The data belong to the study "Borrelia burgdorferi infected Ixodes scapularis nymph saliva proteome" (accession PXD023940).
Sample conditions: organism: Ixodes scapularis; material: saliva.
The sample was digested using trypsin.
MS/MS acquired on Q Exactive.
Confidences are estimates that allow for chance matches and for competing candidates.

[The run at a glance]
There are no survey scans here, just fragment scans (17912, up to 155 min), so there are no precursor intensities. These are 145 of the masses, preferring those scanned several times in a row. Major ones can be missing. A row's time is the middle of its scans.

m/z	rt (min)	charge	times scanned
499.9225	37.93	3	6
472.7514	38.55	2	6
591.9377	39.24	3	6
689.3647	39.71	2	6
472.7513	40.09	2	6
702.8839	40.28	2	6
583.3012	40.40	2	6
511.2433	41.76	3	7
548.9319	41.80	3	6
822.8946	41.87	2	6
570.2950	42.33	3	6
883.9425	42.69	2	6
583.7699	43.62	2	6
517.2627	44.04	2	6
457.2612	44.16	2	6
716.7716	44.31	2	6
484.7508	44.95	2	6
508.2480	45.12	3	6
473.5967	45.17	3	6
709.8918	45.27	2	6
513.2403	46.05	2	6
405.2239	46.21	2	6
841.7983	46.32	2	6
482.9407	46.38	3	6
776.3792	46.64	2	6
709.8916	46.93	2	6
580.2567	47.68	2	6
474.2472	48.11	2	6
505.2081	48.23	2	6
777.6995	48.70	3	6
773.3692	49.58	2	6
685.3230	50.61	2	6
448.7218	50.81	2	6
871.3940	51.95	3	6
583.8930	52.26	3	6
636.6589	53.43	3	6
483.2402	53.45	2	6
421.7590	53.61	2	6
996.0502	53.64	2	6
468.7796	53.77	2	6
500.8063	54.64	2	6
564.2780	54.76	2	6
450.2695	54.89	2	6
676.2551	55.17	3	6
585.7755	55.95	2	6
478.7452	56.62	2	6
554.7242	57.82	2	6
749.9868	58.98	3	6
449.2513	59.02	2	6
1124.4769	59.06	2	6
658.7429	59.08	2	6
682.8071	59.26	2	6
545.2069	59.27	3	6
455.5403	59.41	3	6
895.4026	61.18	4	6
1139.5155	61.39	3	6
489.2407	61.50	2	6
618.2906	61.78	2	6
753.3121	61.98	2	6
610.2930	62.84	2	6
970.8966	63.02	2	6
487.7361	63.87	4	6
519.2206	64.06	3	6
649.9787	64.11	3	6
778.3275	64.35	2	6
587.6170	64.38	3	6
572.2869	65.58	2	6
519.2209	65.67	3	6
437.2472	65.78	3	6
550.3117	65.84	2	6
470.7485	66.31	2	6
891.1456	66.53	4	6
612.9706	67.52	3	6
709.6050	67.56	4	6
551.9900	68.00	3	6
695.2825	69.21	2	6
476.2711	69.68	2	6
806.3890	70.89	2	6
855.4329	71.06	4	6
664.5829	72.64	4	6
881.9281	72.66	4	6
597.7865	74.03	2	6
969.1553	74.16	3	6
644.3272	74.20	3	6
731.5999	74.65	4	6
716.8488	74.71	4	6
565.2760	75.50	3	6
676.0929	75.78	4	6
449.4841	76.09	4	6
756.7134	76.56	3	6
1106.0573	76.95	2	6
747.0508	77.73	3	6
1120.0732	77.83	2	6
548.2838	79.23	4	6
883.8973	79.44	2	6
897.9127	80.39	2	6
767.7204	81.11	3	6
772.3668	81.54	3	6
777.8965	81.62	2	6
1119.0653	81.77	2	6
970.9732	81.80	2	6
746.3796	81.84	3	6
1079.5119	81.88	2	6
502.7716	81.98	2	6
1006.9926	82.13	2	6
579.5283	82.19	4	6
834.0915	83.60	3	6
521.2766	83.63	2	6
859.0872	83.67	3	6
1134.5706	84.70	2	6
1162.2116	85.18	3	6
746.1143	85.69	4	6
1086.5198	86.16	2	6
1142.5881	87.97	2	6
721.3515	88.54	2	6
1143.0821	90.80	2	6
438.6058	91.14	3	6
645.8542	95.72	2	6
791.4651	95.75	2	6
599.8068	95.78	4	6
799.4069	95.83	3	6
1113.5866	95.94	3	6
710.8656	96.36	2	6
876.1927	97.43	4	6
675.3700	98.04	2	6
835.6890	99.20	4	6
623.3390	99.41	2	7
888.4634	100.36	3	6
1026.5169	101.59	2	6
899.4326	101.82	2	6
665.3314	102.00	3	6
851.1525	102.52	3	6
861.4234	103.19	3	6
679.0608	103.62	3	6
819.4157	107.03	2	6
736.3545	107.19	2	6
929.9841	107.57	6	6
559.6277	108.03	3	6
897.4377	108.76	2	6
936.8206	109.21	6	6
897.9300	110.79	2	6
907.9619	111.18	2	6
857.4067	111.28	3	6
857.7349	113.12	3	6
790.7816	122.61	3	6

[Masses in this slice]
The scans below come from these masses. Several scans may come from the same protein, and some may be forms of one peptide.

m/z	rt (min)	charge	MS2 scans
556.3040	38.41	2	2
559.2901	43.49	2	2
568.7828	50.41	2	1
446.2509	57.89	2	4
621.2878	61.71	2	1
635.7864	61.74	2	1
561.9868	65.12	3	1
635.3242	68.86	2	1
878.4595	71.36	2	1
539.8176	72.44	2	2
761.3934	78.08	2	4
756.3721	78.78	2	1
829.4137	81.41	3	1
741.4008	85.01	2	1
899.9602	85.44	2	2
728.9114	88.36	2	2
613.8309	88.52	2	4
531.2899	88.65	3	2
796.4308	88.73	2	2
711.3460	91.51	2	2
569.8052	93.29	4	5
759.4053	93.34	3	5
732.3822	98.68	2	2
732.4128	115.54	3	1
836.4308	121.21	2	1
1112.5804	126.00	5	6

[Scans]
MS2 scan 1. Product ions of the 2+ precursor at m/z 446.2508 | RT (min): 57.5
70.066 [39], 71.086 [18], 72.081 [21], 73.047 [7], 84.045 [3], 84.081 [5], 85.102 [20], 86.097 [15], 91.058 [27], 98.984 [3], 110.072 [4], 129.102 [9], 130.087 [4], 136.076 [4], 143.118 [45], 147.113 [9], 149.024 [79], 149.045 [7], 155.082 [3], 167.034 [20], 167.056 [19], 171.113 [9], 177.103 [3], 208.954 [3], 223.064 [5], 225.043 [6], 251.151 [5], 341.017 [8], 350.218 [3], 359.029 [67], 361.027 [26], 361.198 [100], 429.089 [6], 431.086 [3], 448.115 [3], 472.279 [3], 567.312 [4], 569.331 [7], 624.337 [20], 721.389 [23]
Candidate peptides: no peptide assigned

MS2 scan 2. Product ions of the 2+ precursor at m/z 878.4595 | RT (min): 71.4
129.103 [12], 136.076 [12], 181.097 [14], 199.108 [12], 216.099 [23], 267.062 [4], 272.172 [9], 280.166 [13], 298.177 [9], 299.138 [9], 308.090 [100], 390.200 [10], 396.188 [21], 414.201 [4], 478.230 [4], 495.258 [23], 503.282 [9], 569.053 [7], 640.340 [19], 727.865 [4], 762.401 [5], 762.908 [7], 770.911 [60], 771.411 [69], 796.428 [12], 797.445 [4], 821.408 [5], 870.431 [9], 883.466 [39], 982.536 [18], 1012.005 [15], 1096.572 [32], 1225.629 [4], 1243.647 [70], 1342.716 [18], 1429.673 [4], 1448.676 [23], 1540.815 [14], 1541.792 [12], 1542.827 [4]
Candidate peptides:
  TNPTVFNVSGVHLGGEK (prob. 99%)
Source protein: Profilin (IscW_ISCW023148, B7QHT2)
Ions assigned:
1243.647 y12
771.411 y15 2+ isotope
770.911 y15 2+
883.466 y9
1096.572 y11
216.099 b2
495.258 b5-H2O
396.188 b4-H2O
640.340 y6
1342.716 y13
982.536 y10
181.097 int(PT-H2O)
1540.815 y15
280.166 int(PTV-H2O)
796.428 y8
129.103 y1-H2O
199.108 int(PT)
390.200 y4
298.177 int(PTV)
503.282 y5
762.908 y15-NH3 2+ isotope
762.401 y15-NH3 2+
414.201 b4
1225.629 y12-H2O

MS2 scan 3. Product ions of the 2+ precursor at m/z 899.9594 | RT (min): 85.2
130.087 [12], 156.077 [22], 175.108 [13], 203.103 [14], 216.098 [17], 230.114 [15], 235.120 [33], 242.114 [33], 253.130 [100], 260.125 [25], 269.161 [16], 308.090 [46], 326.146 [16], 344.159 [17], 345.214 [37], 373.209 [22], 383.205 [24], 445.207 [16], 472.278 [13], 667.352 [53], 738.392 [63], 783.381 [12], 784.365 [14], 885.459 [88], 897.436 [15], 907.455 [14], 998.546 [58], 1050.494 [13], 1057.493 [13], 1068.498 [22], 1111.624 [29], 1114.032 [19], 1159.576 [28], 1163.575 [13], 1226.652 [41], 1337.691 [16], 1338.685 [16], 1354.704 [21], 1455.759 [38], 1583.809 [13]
Candidate peptides:
  NTQTQDLLFAGQVNHL (prob. 99%)
Source protein: a variant or close relative of Serpin-4, putative (IscW_ISCW023623, B7QL36)
Ions assigned:
885.459 y8
738.392 y7
998.546 y9
667.352 y6
1226.652 y11
1455.759 y13
1111.624 y10
383.205 y3
1354.704 y12
344.159 b3
216.098 b2
445.207 b4
1338.685 y12-NH3 isotope
326.146 b3-H2O
269.161 y2
1337.691 y12-NH3
897.436 b8-NH3
230.114 int(TQ)
1583.809 y14

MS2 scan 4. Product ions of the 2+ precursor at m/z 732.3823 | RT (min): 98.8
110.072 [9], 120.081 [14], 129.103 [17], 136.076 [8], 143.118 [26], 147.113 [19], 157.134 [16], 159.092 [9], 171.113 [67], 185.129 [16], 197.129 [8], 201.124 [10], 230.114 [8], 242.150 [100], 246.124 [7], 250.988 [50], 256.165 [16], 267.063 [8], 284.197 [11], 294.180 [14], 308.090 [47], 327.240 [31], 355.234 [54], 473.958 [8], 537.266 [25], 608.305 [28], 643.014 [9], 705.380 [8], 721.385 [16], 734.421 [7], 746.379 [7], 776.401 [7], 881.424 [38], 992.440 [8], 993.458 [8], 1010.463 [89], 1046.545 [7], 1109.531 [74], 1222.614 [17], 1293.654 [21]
Candidate peptides:
  VAALVEC(cam)IANEFK (prob. 99%)
Source protein: Putative conserved plasma membrane protein (A0A4D5RN48)
Ions assigned:
242.150 b3
1010.463 y8
1109.531 y9
171.113 b2
355.234 b4
881.424 y7
327.240 a4
608.305 y5
143.118 a2
537.266 y4
1293.654 y11
147.113 y1
129.103 y1-H2O
1222.614 y10
185.129 int(AL)
157.134 int(AL-CO)
721.385 y6
256.165 int(AAL)
294.180 y2
120.081 Imm-F
284.197 int(ALV)

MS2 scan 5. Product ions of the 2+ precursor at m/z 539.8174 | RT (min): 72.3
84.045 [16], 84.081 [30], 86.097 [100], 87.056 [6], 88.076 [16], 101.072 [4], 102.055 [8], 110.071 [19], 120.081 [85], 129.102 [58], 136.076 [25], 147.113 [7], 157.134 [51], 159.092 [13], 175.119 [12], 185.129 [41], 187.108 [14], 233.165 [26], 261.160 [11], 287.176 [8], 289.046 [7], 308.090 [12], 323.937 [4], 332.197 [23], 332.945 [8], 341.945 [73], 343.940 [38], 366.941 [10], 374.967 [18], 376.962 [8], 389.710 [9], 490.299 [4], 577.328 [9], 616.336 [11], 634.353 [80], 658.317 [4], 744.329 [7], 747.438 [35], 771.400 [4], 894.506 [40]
Candidate peptides:
  AIFLGSTTIR (prob. 99%)
Source protein: Secreted protein, putative (IscW_ISCW002198, B7P7H2)
Ions assigned:
86.097 Imm-L/I
120.081 Imm-F
634.353 y6
157.134 a2
185.129 b2
894.506 y8
747.438 y7
233.165 int(IF-CO)
332.197 b3
175.119 y1
261.160 int(IF)
616.336 y6-H2O
577.328 y5
490.299 y4

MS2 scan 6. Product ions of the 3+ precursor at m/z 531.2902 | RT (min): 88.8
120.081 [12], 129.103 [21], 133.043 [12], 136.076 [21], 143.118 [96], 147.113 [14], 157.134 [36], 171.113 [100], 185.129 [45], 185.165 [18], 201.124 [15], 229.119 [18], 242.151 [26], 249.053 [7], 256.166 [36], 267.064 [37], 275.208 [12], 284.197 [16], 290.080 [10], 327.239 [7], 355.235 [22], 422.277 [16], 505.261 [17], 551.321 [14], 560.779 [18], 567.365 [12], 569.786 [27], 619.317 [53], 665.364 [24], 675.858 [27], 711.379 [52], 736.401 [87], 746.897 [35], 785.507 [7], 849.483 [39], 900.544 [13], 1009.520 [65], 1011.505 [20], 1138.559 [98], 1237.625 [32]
Against scan 4, this peptide measures about 128.10 Da heavier. Recurring here: scan 4's b2, b3, b4 and y1. Shifted by that mass: that scan's y2 to 422.277 (y3 here), y4 to 665.364 (y5 here), y5 to 736.401 (y6 here), y6 to 849.483 (y7 here), y7 to 1009.520 (y8 here).
Candidate peptides:
  VAALVEC(cam)IANEFKK (prob. 99%)
Source protein: Putative conserved plasma membrane protein (A0A4D5RN48)
Ions assigned:
171.113 b2
1138.559 y9
143.118 a2
736.401 y6
1009.520 y8
619.317 y10 2+
711.379 y12 2+
185.129 int(AL)
849.483 y7
256.166 int(AAL)
157.134 int(AL-CO)
746.897 y13 2+
1237.625 y10
675.858 y11 2+
569.786 y9 2+
242.151 b3
665.364 y5
355.235 b4
129.103 y1-H2O
229.119 int(VE)
560.779 y9-H2O 2+
505.261 y8 2+
284.197 int(ALV)
422.277 y3
201.124 int(VE-CO)
551.321 y4
147.113 y1
120.081 Imm-F
133.043 Imm-C(cam)
275.208 y2
290.080 int(EC(cam))
327.239 a4

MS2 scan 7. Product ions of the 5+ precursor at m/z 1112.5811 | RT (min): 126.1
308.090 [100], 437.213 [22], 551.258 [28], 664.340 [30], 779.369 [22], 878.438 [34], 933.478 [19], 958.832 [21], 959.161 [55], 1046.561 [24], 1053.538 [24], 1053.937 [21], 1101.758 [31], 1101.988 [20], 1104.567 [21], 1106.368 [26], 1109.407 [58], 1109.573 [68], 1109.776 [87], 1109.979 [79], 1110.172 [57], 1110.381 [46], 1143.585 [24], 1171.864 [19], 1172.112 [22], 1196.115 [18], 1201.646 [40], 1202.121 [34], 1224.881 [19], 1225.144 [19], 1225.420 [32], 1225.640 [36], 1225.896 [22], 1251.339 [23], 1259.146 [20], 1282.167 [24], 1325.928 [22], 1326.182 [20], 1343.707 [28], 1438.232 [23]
Candidate peptides: no peptide assigned

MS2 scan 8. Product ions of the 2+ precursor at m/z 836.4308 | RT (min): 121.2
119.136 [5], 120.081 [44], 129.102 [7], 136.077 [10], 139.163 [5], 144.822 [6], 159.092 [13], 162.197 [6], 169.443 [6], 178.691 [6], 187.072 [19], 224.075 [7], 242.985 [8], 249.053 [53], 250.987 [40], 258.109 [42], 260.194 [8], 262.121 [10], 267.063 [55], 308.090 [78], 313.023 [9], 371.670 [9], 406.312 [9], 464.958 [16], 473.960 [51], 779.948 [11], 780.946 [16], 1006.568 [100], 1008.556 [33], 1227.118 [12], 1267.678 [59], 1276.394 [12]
Candidate peptides:
  ADAFGGFPMLLEYLK (prob. 90%)
Source protein: glutathione transferase (IscW_ISCW009570, B7PXH0)
Ions assigned:
1006.568 y8
1267.678 y11
120.081 Imm-F
258.109 b3
187.072 b2
262.121 int(FGG)
136.077 Imm-Y
260.194 y2
129.102 y1-H2O

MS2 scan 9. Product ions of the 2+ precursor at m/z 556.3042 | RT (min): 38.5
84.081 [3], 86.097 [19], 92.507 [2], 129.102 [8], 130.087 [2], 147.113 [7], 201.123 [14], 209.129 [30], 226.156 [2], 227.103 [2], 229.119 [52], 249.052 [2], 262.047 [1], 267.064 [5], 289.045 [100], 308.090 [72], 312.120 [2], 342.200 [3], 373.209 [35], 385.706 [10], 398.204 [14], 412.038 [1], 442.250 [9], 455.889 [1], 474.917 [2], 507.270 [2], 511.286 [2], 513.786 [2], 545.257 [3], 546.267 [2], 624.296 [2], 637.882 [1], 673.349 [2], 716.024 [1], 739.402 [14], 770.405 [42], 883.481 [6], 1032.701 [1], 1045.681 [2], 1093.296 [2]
Candidate peptides:
  VEIPKGDPEK (prob. 99%)
Source protein: Cytochrome C, putative (IscW_ISCW008740, B7Q2Y4)
Ions assigned:
229.119 b2
770.405 y7
373.209 y3
86.097 Imm-L/I
739.402 b7
201.123 a2
398.204 int(PKGD)
385.706 y7 2+
442.250 y8 2+
129.102 y1-H2O
147.113 y1
883.481 y8
545.257 y5
342.200 b3
84.081 Imm-K-NH3
673.349 y6
227.103 int(PE)
226.156 int(PK)
130.087 y1-NH3
624.296 int(PKGDPE)

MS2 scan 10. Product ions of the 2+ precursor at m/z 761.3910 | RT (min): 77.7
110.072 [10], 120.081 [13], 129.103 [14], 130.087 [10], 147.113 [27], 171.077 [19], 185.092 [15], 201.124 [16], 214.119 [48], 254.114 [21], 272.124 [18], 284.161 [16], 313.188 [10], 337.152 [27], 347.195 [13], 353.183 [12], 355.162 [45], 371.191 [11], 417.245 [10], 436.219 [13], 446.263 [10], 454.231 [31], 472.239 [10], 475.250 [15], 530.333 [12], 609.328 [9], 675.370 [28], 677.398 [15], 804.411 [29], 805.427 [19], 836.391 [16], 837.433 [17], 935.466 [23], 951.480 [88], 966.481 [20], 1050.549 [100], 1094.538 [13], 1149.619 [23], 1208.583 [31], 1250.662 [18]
Candidate peptides:
  GGVVNQEDLYDALK isolated at M+1 (prob. 90%)
Source protein: Glyoxylate reductase/hydroxypyruvate reductase (8031760, B7PV15)
Ions assigned:
214.119 b3
1208.583 y10
147.113 y1
966.481 y8
837.433 y7
129.103 y1-H2O
1094.538 y9
446.263 y4
130.087 y1-NH3
313.188 b4
609.328 y5

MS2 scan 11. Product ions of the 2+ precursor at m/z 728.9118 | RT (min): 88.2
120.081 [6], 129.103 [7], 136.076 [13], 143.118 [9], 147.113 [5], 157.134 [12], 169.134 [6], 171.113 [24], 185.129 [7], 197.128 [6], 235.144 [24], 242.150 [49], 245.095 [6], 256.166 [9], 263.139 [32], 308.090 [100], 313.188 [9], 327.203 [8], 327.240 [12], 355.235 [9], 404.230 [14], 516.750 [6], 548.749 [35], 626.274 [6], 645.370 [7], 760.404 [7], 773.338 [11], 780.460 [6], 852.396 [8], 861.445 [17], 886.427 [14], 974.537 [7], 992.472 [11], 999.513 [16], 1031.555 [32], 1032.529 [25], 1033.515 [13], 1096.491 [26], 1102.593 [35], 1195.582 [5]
Candidate peptides:
  VAAIAGLTDGAIWAK (prob. 99%)
Source protein: Profilin (IscW_ISCW023148, B7QHT2)
Ions assigned:
242.150 b3
1102.593 y11
1031.555 y10
171.113 b2
861.445 y8
404.230 y3
327.240 a4
256.166 int(AAI)
355.235 b4
313.188 int(AIAG)
143.118 a2
327.203 int(AAIA)
760.404 y7
129.103 y1-H2O
974.537 y9
645.370 y6
147.113 y1
Likely also present: KYEELQSNPVLLFQC(cam)YR [z=3] - y4 626.274, y5 773.338, y6 886.427, b8 992.472, y7 999.513

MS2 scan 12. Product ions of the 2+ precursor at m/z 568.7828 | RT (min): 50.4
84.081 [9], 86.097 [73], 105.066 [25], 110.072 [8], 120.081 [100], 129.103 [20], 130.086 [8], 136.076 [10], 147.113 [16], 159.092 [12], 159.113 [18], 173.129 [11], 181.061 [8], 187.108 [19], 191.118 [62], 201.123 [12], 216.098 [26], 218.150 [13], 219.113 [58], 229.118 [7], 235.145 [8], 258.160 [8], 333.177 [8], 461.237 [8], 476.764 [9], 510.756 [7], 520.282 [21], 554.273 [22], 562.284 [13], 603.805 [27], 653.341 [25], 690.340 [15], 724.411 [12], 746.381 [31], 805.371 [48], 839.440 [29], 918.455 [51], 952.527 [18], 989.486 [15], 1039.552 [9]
Candidate peptides:
  FALDQTQDAK (prob. 75%)
Ions assigned:
120.081 Imm-F
86.097 Imm-L/I
191.118 a2
219.113 b2
918.455 y8
805.371 y7
129.103 y1-H2O
147.113 y1
989.486 y9
690.340 y6
218.150 y2
562.284 y5
201.123 y2-NH3
84.081 Imm-K-NH3
130.086 y1-NH3
461.237 y4
333.177 y3
229.118 int(LD)

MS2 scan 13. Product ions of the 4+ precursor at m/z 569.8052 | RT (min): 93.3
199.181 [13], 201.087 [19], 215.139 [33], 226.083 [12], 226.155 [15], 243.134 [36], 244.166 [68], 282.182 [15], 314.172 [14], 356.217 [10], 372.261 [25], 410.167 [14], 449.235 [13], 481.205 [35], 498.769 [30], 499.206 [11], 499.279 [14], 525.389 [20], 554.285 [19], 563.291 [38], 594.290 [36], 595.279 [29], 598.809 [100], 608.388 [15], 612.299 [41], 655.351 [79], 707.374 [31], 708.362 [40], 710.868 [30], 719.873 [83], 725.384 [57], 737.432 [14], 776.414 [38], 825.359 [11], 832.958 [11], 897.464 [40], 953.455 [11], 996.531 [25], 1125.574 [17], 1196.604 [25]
Candidate peptides:
  ENSPALLLELAEVC(cam)EHVKPK (prob. 75%)
Ions assigned:
598.809 y10 2+
719.873 y12 2+
655.351 y11 2+
244.166 y2
725.384 b7
612.299 b6
708.362 b7-NH3
897.464 y7
776.414 y13 2+
563.291 y9 2+
243.134 int(LE)
594.290 b6-H2O
481.205 b5-H2O
215.139 int(LE-CO)
707.374 b7-H2O
710.868 y12-H2O 2+
498.769 y8 2+
595.279 b6-NH3
996.531 y8
1196.604 y10
372.261 y3
201.087 int(AE)
554.285 y9-H2O 2+
1125.574 y9
226.155 y2-H2O
608.388 y5
282.182 int(PAL)
314.172 int(ELA)
737.432 y6
410.167 b4-H2O
449.235 y7 2+
226.083 b2-H2O
832.958 y14 2+
356.217 int(LLE)

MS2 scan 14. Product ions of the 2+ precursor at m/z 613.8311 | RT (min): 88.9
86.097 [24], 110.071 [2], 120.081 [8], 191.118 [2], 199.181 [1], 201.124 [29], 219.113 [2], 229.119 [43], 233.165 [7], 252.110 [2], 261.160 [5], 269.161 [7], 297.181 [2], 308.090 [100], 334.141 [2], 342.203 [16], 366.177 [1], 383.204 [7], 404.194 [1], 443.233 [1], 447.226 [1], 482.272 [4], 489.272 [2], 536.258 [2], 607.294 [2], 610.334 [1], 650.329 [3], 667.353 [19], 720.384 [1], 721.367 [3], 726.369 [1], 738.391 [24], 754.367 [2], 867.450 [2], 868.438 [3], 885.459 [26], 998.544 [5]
Compared with scan 3, the neutral mass is about 572.26 Da lighter. Recurring here: scan 3's y2, y3, y6, y7, y8 and y9.
Candidate peptides:
  DLLFAGQVNHL (prob. 99%)
Source protein: Serpin-4, putative (IscW_ISCW023623, B7QL36)
Ions assigned:
229.119 b2
201.124 a2
885.459 y8
86.097 Imm-L/I
738.391 y7
667.353 y6
342.203 b3
120.081 Imm-F
383.204 y3
233.165 int(LF-CO)
269.161 y2
998.544 y9
261.160 int(LF)
482.272 y4
868.438 y8-NH3
721.367 y7-NH3
650.329 y6-NH3
110.071 Imm-H
252.110 int(NH)
219.113 int(FA)
489.272 b4
191.118 int(FA-CO)
366.177 y3-NH3
443.233 y8 2+
610.334 y5
404.194 int(FAGQ)

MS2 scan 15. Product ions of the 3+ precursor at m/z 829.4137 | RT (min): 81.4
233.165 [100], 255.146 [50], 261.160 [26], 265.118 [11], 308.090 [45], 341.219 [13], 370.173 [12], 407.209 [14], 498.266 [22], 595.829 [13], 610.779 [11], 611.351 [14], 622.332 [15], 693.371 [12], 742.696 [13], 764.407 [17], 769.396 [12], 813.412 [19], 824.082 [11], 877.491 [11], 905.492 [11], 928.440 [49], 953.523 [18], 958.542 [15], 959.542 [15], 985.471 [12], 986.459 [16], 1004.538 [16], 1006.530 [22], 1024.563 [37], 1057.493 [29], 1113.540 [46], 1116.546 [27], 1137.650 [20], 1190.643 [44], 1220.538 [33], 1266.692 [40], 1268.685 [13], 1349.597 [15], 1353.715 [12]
Candidate peptides: unidentified

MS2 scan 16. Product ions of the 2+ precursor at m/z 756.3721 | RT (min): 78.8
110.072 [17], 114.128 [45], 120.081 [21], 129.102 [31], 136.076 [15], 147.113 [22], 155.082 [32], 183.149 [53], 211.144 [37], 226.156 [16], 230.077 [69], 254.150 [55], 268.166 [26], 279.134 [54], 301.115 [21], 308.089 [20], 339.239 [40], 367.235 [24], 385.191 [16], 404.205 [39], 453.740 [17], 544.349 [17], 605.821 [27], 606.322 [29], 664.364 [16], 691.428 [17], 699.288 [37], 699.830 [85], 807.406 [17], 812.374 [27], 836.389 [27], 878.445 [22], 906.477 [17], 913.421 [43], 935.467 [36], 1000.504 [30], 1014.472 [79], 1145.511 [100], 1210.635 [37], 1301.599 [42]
Candidate peptides: none found

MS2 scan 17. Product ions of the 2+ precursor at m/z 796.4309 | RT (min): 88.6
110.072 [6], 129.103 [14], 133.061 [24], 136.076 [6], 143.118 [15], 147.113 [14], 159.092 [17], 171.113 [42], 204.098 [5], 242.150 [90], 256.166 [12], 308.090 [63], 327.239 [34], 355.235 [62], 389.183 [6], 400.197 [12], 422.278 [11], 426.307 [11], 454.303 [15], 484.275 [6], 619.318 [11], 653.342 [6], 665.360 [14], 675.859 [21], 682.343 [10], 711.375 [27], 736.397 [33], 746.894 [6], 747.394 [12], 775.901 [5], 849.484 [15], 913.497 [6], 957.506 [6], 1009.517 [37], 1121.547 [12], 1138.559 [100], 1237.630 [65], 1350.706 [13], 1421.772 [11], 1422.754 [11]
The same neutral mass as scan 6, at another charge and at about the same time. Shared peaks include scan 6's y7, y8, y9, y10, y10 2+, y11 2+, y12 2+ and y13 2+.
Candidate peptides:
  VAALVEC(cam)IANEFKK (prob. 99%)
Source protein: Putative conserved plasma membrane protein (A0A4D5RN48)
Ions assigned:
1138.559 y9
242.150 b3
1237.630 y10
355.235 b4
171.113 b2
1009.517 y8
327.239 a4
736.397 y6
711.375 y12 2+
675.859 y11 2+
454.303 b5
143.118 a2
849.484 y7
129.103 y1-H2O
665.360 y5
147.113 y1
1350.706 y11
256.166 int(AAL)
426.307 a5
422.278 y3
619.318 y10 2+
746.894 y13 2+

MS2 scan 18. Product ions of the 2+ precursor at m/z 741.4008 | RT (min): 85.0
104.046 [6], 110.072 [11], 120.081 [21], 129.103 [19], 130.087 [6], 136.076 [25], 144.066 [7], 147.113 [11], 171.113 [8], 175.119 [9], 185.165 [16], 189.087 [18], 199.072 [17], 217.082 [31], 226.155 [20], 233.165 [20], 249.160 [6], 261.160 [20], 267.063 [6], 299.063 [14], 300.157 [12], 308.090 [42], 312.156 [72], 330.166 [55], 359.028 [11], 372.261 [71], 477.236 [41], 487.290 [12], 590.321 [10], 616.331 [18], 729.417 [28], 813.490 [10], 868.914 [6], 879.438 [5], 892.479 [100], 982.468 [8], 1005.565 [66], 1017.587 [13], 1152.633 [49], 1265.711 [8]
Candidate peptides:
  DTLFIYLEDPKK (prob. 99%)
Source protein: Cytochrome C, putative (IscW_ISCW008740, B7Q2Y4)
Ions assigned:
892.479 y7
312.156 b3-H2O
372.261 y3
1005.565 y8
330.166 b3
1152.633 y9
477.236 b4
217.082 b2
729.417 y6
136.076 Imm-Y
120.081 Imm-F
226.155 int(PK)
233.165 int(LF-CO)
261.160 int(LF)
129.103 y1-H2O
616.331 y5
189.087 a2
199.072 b2-H2O
487.290 y4
147.113 y1
590.321 b5
1265.711 y10
130.087 y1-NH3

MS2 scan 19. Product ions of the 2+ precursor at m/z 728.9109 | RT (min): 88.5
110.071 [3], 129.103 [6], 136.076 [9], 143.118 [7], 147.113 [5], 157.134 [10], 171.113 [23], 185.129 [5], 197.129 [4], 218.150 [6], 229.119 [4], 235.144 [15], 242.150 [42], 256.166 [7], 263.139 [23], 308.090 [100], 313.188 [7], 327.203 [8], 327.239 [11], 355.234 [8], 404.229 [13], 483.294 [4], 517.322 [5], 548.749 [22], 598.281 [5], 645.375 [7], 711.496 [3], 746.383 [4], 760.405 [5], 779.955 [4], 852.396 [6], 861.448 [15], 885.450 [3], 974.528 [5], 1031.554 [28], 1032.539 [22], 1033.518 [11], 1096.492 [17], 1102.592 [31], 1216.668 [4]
The same precursor as scan 11 and at about the same time. The peaks in common include that scan's y1, y3, y6, y7, y8, y9, y10 and y11.
Candidate peptides:
  VAAIAGLTDGAIWAK (prob. 99%)
Source protein: Profilin (IscW_ISCW023148, B7QHT2)
Ions assigned:
242.150 b3
1102.592 y11
1031.554 y10
171.113 b2
861.448 y8
404.229 y3
327.239 a4
327.203 int(AAIA)
355.234 b4
143.118 a2
313.188 int(AIAG)
645.375 y6
256.166 int(AAI)
218.150 y2
129.103 y1-H2O
974.528 y9
147.113 y1
760.405 y7
483.294 b6

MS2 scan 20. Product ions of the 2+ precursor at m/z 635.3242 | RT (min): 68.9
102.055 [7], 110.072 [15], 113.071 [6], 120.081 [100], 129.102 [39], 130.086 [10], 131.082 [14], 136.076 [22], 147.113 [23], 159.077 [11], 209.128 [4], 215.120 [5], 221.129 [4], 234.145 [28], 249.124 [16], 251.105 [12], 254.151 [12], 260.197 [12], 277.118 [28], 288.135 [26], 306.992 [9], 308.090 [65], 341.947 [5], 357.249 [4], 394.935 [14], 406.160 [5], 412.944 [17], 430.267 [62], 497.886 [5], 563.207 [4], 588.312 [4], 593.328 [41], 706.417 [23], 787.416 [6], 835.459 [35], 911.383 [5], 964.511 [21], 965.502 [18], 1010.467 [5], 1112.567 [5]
Candidate peptides:
  GTFEEIYPVSK (prob. 99%)
Source protein: Putative secreted salivary protein (Q4PMM6)
Ions assigned:
120.081 Imm-F
430.267 y4
593.328 y5
129.102 y1-H2O
835.459 y7
234.145 y2
277.118 int(FE)
288.135 b3-H2O
706.417 y6
147.113 y1
136.076 Imm-Y
964.511 y8
249.124 int(TF)
131.082 a2
159.077 b2
130.086 y1-NH3
102.055 Imm-E
406.160 int(FEE)
221.129 int(TF-CO)

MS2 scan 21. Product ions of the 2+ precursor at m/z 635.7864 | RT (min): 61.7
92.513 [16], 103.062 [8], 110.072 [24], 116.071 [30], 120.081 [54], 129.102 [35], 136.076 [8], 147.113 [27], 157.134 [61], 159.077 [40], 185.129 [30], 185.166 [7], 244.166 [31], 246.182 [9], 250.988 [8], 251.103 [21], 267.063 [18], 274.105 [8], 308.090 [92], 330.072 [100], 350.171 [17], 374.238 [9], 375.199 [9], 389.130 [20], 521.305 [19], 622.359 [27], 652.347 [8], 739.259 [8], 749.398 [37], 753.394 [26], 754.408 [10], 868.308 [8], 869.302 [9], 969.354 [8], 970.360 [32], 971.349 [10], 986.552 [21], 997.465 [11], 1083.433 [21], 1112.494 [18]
Candidate peptides:
  TGDDEMTFQVK (prob. 99%)
Source protein: Putative secreted salivary protein (Q4PMM6)
Ions assigned:
120.081 Imm-F
159.077 b2
129.102 y1-H2O
147.113 y1
622.359 y5
753.394 y6
389.130 b4
521.305 y4
1112.494 y9
997.465 y8
246.182 y2
374.238 y3
274.105 b3

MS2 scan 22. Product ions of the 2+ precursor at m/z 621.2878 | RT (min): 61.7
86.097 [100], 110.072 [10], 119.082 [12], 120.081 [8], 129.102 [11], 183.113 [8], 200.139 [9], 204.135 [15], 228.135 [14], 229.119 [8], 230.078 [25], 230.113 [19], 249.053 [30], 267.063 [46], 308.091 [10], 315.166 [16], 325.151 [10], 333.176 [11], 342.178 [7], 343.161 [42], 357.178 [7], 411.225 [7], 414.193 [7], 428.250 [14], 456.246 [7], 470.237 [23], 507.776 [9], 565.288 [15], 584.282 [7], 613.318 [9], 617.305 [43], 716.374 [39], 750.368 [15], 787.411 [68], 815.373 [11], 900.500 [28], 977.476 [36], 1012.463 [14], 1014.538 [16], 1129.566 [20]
Candidate peptides:
  TQFDPEFTEK (prob. 60%)
Source protein: Serpin, putative (8053340, B7P1G8), if the peptide is right
Ions assigned:
230.113 b2
750.368 y6
1012.463 y8
129.102 y1-H2O
120.081 Imm-F
Likely also present: LNNLAVFHEGK [z=2] - y2 204.135, b2 228.135, y3 333.176, b3 342.178, y4 470.237, y5 617.305, y6 716.374, y7 787.411, y9 1014.538

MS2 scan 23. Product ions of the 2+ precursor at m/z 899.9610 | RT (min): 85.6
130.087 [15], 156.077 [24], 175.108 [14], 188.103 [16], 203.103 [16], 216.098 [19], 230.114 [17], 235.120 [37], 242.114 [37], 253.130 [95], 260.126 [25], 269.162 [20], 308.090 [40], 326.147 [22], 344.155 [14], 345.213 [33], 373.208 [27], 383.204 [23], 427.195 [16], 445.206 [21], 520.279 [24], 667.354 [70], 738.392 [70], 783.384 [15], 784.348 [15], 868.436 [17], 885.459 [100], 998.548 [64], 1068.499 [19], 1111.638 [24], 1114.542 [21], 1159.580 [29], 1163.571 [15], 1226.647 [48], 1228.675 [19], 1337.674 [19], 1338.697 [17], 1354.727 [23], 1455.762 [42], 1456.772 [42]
The same precursor as scan 3 and at about the same time. Shared peaks include that scan's y6, y7, y8, y9, y10, y11, y12 and y13.
Candidate peptides:
  NTQTQDLLFAGQVNHL (prob. 99%)
Source protein: a variant or close relative of Serpin-4, putative (IscW_ISCW023623, B7QL36)
Ions assigned:
885.459 y8
667.354 y6
738.392 y7
998.548 y9
1226.647 y11
1456.772 y13 isotope
1455.762 y13
1111.638 y10
383.204 y3
1354.727 y12
326.147 b3-H2O
445.206 b4
269.162 y2
216.098 b2
868.436 y8-NH3
230.114 int(TQ)
188.103 a2
427.195 b4-H2O
784.348 b7-NH3
344.155 b3

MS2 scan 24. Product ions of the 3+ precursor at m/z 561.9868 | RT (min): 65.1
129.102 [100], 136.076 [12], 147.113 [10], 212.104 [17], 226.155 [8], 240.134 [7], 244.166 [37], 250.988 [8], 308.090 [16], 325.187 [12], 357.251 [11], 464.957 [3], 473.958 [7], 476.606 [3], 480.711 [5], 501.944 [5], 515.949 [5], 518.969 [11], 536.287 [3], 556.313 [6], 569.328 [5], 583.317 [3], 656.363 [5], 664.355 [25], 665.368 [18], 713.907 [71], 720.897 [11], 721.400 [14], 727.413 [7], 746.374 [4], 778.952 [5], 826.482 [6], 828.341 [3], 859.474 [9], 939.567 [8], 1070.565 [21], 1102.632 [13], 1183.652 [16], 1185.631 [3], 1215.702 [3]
Candidate peptides:
  (ac)-SKPNIYLTRPDIPK (prob. 98%)
Source protein: Glyoxylate reductase/hydroxypyruvate reductase (8031760, B7PV15)
Ions assigned:
129.102 y1-H2O
713.907 y12 2+
244.166 y2
664.355 b11 2+
212.104 int(PN)
721.400 b12 2+ isotope
1102.632 y9
325.187 int(PNI)
136.076 Imm-Y
720.897 b12 2+
518.969 y13 3+
357.251 y3
147.113 y1
939.567 y8
226.155 y2-H2O
240.134 b2-H2O
826.482 y7
556.313 parent-NH3 3+
569.328 y5
1215.702 y10

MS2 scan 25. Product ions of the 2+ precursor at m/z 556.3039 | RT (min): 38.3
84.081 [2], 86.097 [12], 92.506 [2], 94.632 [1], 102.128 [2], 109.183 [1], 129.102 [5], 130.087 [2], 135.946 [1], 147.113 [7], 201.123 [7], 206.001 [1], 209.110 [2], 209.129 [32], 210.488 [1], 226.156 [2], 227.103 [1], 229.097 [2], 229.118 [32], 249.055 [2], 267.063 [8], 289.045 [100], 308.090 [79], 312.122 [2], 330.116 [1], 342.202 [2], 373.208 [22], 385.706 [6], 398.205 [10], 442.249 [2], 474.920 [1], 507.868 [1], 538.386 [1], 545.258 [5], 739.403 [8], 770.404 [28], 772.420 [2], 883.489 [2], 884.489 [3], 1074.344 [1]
Same precursor as scan 9 and at about the same time. The peaks in common include scan 9's b7, y1, y3, y5, y7, y7 2+, y8 and y8 2+.
Candidate peptides:
  VEIPKGDPEK (prob. 99%)
Source protein: Cytochrome C, putative (IscW_ISCW008740, B7Q2Y4)
Ions assigned:
229.118 b2
770.404 y7
373.208 y3
86.097 Imm-L/I
398.205 int(PKGD)
739.403 b7
147.113 y1
201.123 a2
385.706 y7 2+
129.102 y1-H2O
545.258 y5
84.081 Imm-K-NH3
342.202 b3
442.249 y8 2+
883.489 y8
130.087 y1-NH3

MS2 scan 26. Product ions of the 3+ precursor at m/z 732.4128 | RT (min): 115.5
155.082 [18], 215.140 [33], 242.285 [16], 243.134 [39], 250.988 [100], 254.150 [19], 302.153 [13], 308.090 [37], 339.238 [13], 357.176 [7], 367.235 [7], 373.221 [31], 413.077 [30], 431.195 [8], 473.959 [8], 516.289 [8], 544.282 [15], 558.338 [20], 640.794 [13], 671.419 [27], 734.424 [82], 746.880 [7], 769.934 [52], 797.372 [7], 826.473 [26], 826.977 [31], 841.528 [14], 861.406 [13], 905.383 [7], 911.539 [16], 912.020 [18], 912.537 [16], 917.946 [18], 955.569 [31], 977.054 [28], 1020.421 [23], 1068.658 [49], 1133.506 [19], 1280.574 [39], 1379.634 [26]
Candidate peptides:
  IEMGLLAADNVINAVLGKPTR (prob. 99%)
Source protein: Glyoxylate reductase/hydroxypyruvate reductase (8031760, B7PV15)
Ions assigned:
734.424 y14 2+
769.934 y15 2+
1068.658 y10
243.134 b2
215.140 a2
826.977 y16 2+ isotope
373.221 y3
955.569 y9
977.054 y19 2+
671.419 y6
826.473 y16 2+
558.338 y5
912.020 b18 2+
911.539 y18 2+
544.282 b5
841.528 y8
302.153 int(MGL)
516.289 a5
431.195 b4

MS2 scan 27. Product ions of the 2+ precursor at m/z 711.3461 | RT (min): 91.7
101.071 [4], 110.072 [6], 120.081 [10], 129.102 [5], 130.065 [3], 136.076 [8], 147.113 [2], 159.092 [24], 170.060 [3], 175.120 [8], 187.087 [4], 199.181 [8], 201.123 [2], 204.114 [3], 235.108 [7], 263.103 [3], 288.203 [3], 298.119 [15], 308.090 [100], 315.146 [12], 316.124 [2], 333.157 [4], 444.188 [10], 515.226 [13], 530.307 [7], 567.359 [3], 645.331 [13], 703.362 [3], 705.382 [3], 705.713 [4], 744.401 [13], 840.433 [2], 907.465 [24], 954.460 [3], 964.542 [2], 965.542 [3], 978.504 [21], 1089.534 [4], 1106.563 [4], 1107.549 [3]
Candidate peptides:
  (ac)-SWQAYVDNQIR (prob. 99%)
Source protein: Profilin (IscW_ISCW023148, B7QHT2)
Ions assigned:
907.465 y7
159.092 Imm-W
978.504 y8
298.119 b2-H2O
744.401 y6
515.226 b4
645.331 y5
315.146 int(WQ)
444.188 b3
175.120 y1
136.076 Imm-Y
235.108 int(AY)
530.307 y4
101.071 Imm-Q
1106.563 y9
1089.534 y9-NH3
288.203 y2

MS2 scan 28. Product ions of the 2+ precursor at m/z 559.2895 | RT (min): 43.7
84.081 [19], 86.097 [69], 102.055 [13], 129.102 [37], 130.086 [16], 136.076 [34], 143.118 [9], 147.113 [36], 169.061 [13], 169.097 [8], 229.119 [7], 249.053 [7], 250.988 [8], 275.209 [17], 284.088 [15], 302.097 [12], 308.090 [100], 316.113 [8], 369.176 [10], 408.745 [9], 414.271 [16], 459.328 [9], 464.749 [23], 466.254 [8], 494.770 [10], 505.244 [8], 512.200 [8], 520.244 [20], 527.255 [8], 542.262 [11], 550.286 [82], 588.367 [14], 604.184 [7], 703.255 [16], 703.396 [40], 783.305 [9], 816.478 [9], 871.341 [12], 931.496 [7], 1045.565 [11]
Candidate peptides:
  EGDLDEALKK (prob. 99%)
Source protein: Antimicrobial peptide microplusin (ISCW002113, B7PCF6)
Ions assigned:
550.286 parent-H2O 2+
86.097 Imm-L/I
703.396 y6
129.102 y1-H2O
147.113 y1
84.081 Imm-K-NH3
275.209 y2
130.086 y1-NH3
284.088 b3-H2O
588.367 y5
169.061 b2-H2O
102.055 a1
302.097 b3
494.770 y9 2+
459.328 y4
408.745 y7 2+
816.478 y7
512.200 b5-H2O
316.113 int(DEA)
466.254 y8 2+
931.496 y8
229.119 int(DL)

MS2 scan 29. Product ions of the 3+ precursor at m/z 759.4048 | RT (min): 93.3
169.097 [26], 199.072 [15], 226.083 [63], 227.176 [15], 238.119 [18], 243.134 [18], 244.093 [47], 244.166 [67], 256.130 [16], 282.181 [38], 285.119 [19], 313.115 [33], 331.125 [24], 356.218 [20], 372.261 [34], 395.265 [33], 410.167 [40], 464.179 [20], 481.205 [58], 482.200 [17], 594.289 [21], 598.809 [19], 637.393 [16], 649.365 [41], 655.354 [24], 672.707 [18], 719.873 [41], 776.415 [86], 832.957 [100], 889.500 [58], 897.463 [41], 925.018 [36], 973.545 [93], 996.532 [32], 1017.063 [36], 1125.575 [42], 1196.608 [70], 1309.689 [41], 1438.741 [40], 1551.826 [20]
Candidate peptides:
  ENSPALLLELAEVC(cam)EHVKPK (prob. 75%)
Ions assigned:
832.957 y14 2+
973.545 y17 2+
776.415 y13 2+
1196.608 y10
244.166 y2
226.083 b2-H2O
481.205 b5-H2O
889.500 y15 2+
244.093 b2
1125.575 y9
719.873 y12 2+
897.463 y7
649.365 y17 3+
1309.689 y11
1438.741 y12
410.167 b4-H2O
282.181 int(PAL)
925.018 y16 2+
1017.063 y18 2+
372.261 y3
395.265 int(PALL)
313.115 b3-H2O
996.532 y8
169.097 int(PA)
655.354 y11 2+
331.125 b3
594.289 b6-H2O
1551.826 y13
356.218 int(LLE)
598.809 y10 2+
238.119 int(SPA-H2O)
243.134 int(LE)
256.130 int(SPA)
637.393 int(PALLLE)
227.176 int(LL)

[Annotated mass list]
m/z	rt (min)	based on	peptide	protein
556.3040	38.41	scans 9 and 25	VEIPKGDPEK	Cytochrome C, putative (B7Q2Y4)
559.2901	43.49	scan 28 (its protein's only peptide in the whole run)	EGDLDEALKK	ISCW002113 (rests on one peptide)
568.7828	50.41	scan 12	FALDQTQDAK (uncertain)	-
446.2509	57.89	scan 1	not assigned	-
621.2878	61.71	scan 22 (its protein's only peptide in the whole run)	TQFDPEFTEK (uncertain)	Serpin, putative (B7P1G8), if the peptide is right (rests on one peptide)
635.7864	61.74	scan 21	TGDDEMTFQVK	Putative secreted salivary protein (Q4PMM6)
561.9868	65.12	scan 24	(ac)-SKPNIYLTRPDIPK	Glyoxylate reductase/hydroxypyruvate reductase (B7PV15)
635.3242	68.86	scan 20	GTFEEIYPVSK	Putative secreted salivary protein (Q4PMM6)
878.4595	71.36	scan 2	TNPTVFNVSGVHLGGEK	Profilin (B7QHT2)
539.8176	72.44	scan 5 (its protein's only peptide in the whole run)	AIFLGSTTIR	Secreted protein, putative (B7P7H2) (rests on one peptide)
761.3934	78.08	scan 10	GGVVNQEDLYDALK isolated at M+1	Glyoxylate reductase/hydroxypyruvate reductase (B7PV15)
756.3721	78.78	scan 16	not assigned	-
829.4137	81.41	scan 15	not assigned	-
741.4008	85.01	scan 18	DTLFIYLEDPKK	Cytochrome C, putative (B7Q2Y4)
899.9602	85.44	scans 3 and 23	NTQTQDLLFAGQVNHL	a variant or close relative of Serpin-4, putative (B7QL36)
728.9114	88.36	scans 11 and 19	VAAIAGLTDGAIWAK	Profilin (B7QHT2)
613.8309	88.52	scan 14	DLLFAGQVNHL	Serpin-4, putative (B7QL36)
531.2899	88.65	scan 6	VAALVEC(cam)IANEFKK	Putative conserved plasma membrane protein (A0A4D5RN48)
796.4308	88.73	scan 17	VAALVEC(cam)IANEFKK	Putative conserved plasma membrane protein (A0A4D5RN48)
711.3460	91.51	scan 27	(ac)-SWQAYVDNQIR	Profilin (B7QHT2)
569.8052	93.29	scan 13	ENSPALLLELAEVC(cam)EHVKPK (uncertain)	-
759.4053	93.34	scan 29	ENSPALLLELAEVC(cam)EHVKPK (uncertain)	-
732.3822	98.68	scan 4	VAALVEC(cam)IANEFK	Putative conserved plasma membrane protein (A0A4D5RN48)
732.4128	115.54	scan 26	IEMGLLAADNVINAVLGKPTR	Glyoxylate reductase/hydroxypyruvate reductase (B7PV15)
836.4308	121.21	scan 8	ADAFGGFPMLLEYLK	glutathione transferase (B7PXH0)
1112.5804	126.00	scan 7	not assigned	-

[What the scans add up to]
- Scans 2, 11, 19 and 27: 3 peptides of Profilin (IscW_ISCW023148, B7QHT2). These scans cover residues 2-12, 19-33 and 55-71 of its 130 residues.
- Scans 3, 14 and 23: 2 peptides of Serpin-4, putative (IscW_ISCW023623, B7QL36) or of its close relatives.
- Scans 4, 6 and 17: 2 peptides of Putative conserved plasma membrane protein (A0A4D5RN48). These scans cover residues 126-139 of its 147 residues.
- Scans 9, 18 and 25: 2 peptides of Cytochrome C, putative (IscW_ISCW008740, B7Q2Y4). These scans cover residues 8-17 and 74-85 of its 115 residues.
- Scans 10, 24 and 26: 3 peptides of Glyoxylate reductase/hydroxypyruvate reductase (8031760, B7PV15). These scans cover residues 2-15, 242-255 and 299-319 of its 325 residues.
- Scans 20 and 21: 2 peptides of Putative secreted salivary protein (Q4PMM6). These scans cover residues 236-257 of its 282 residues.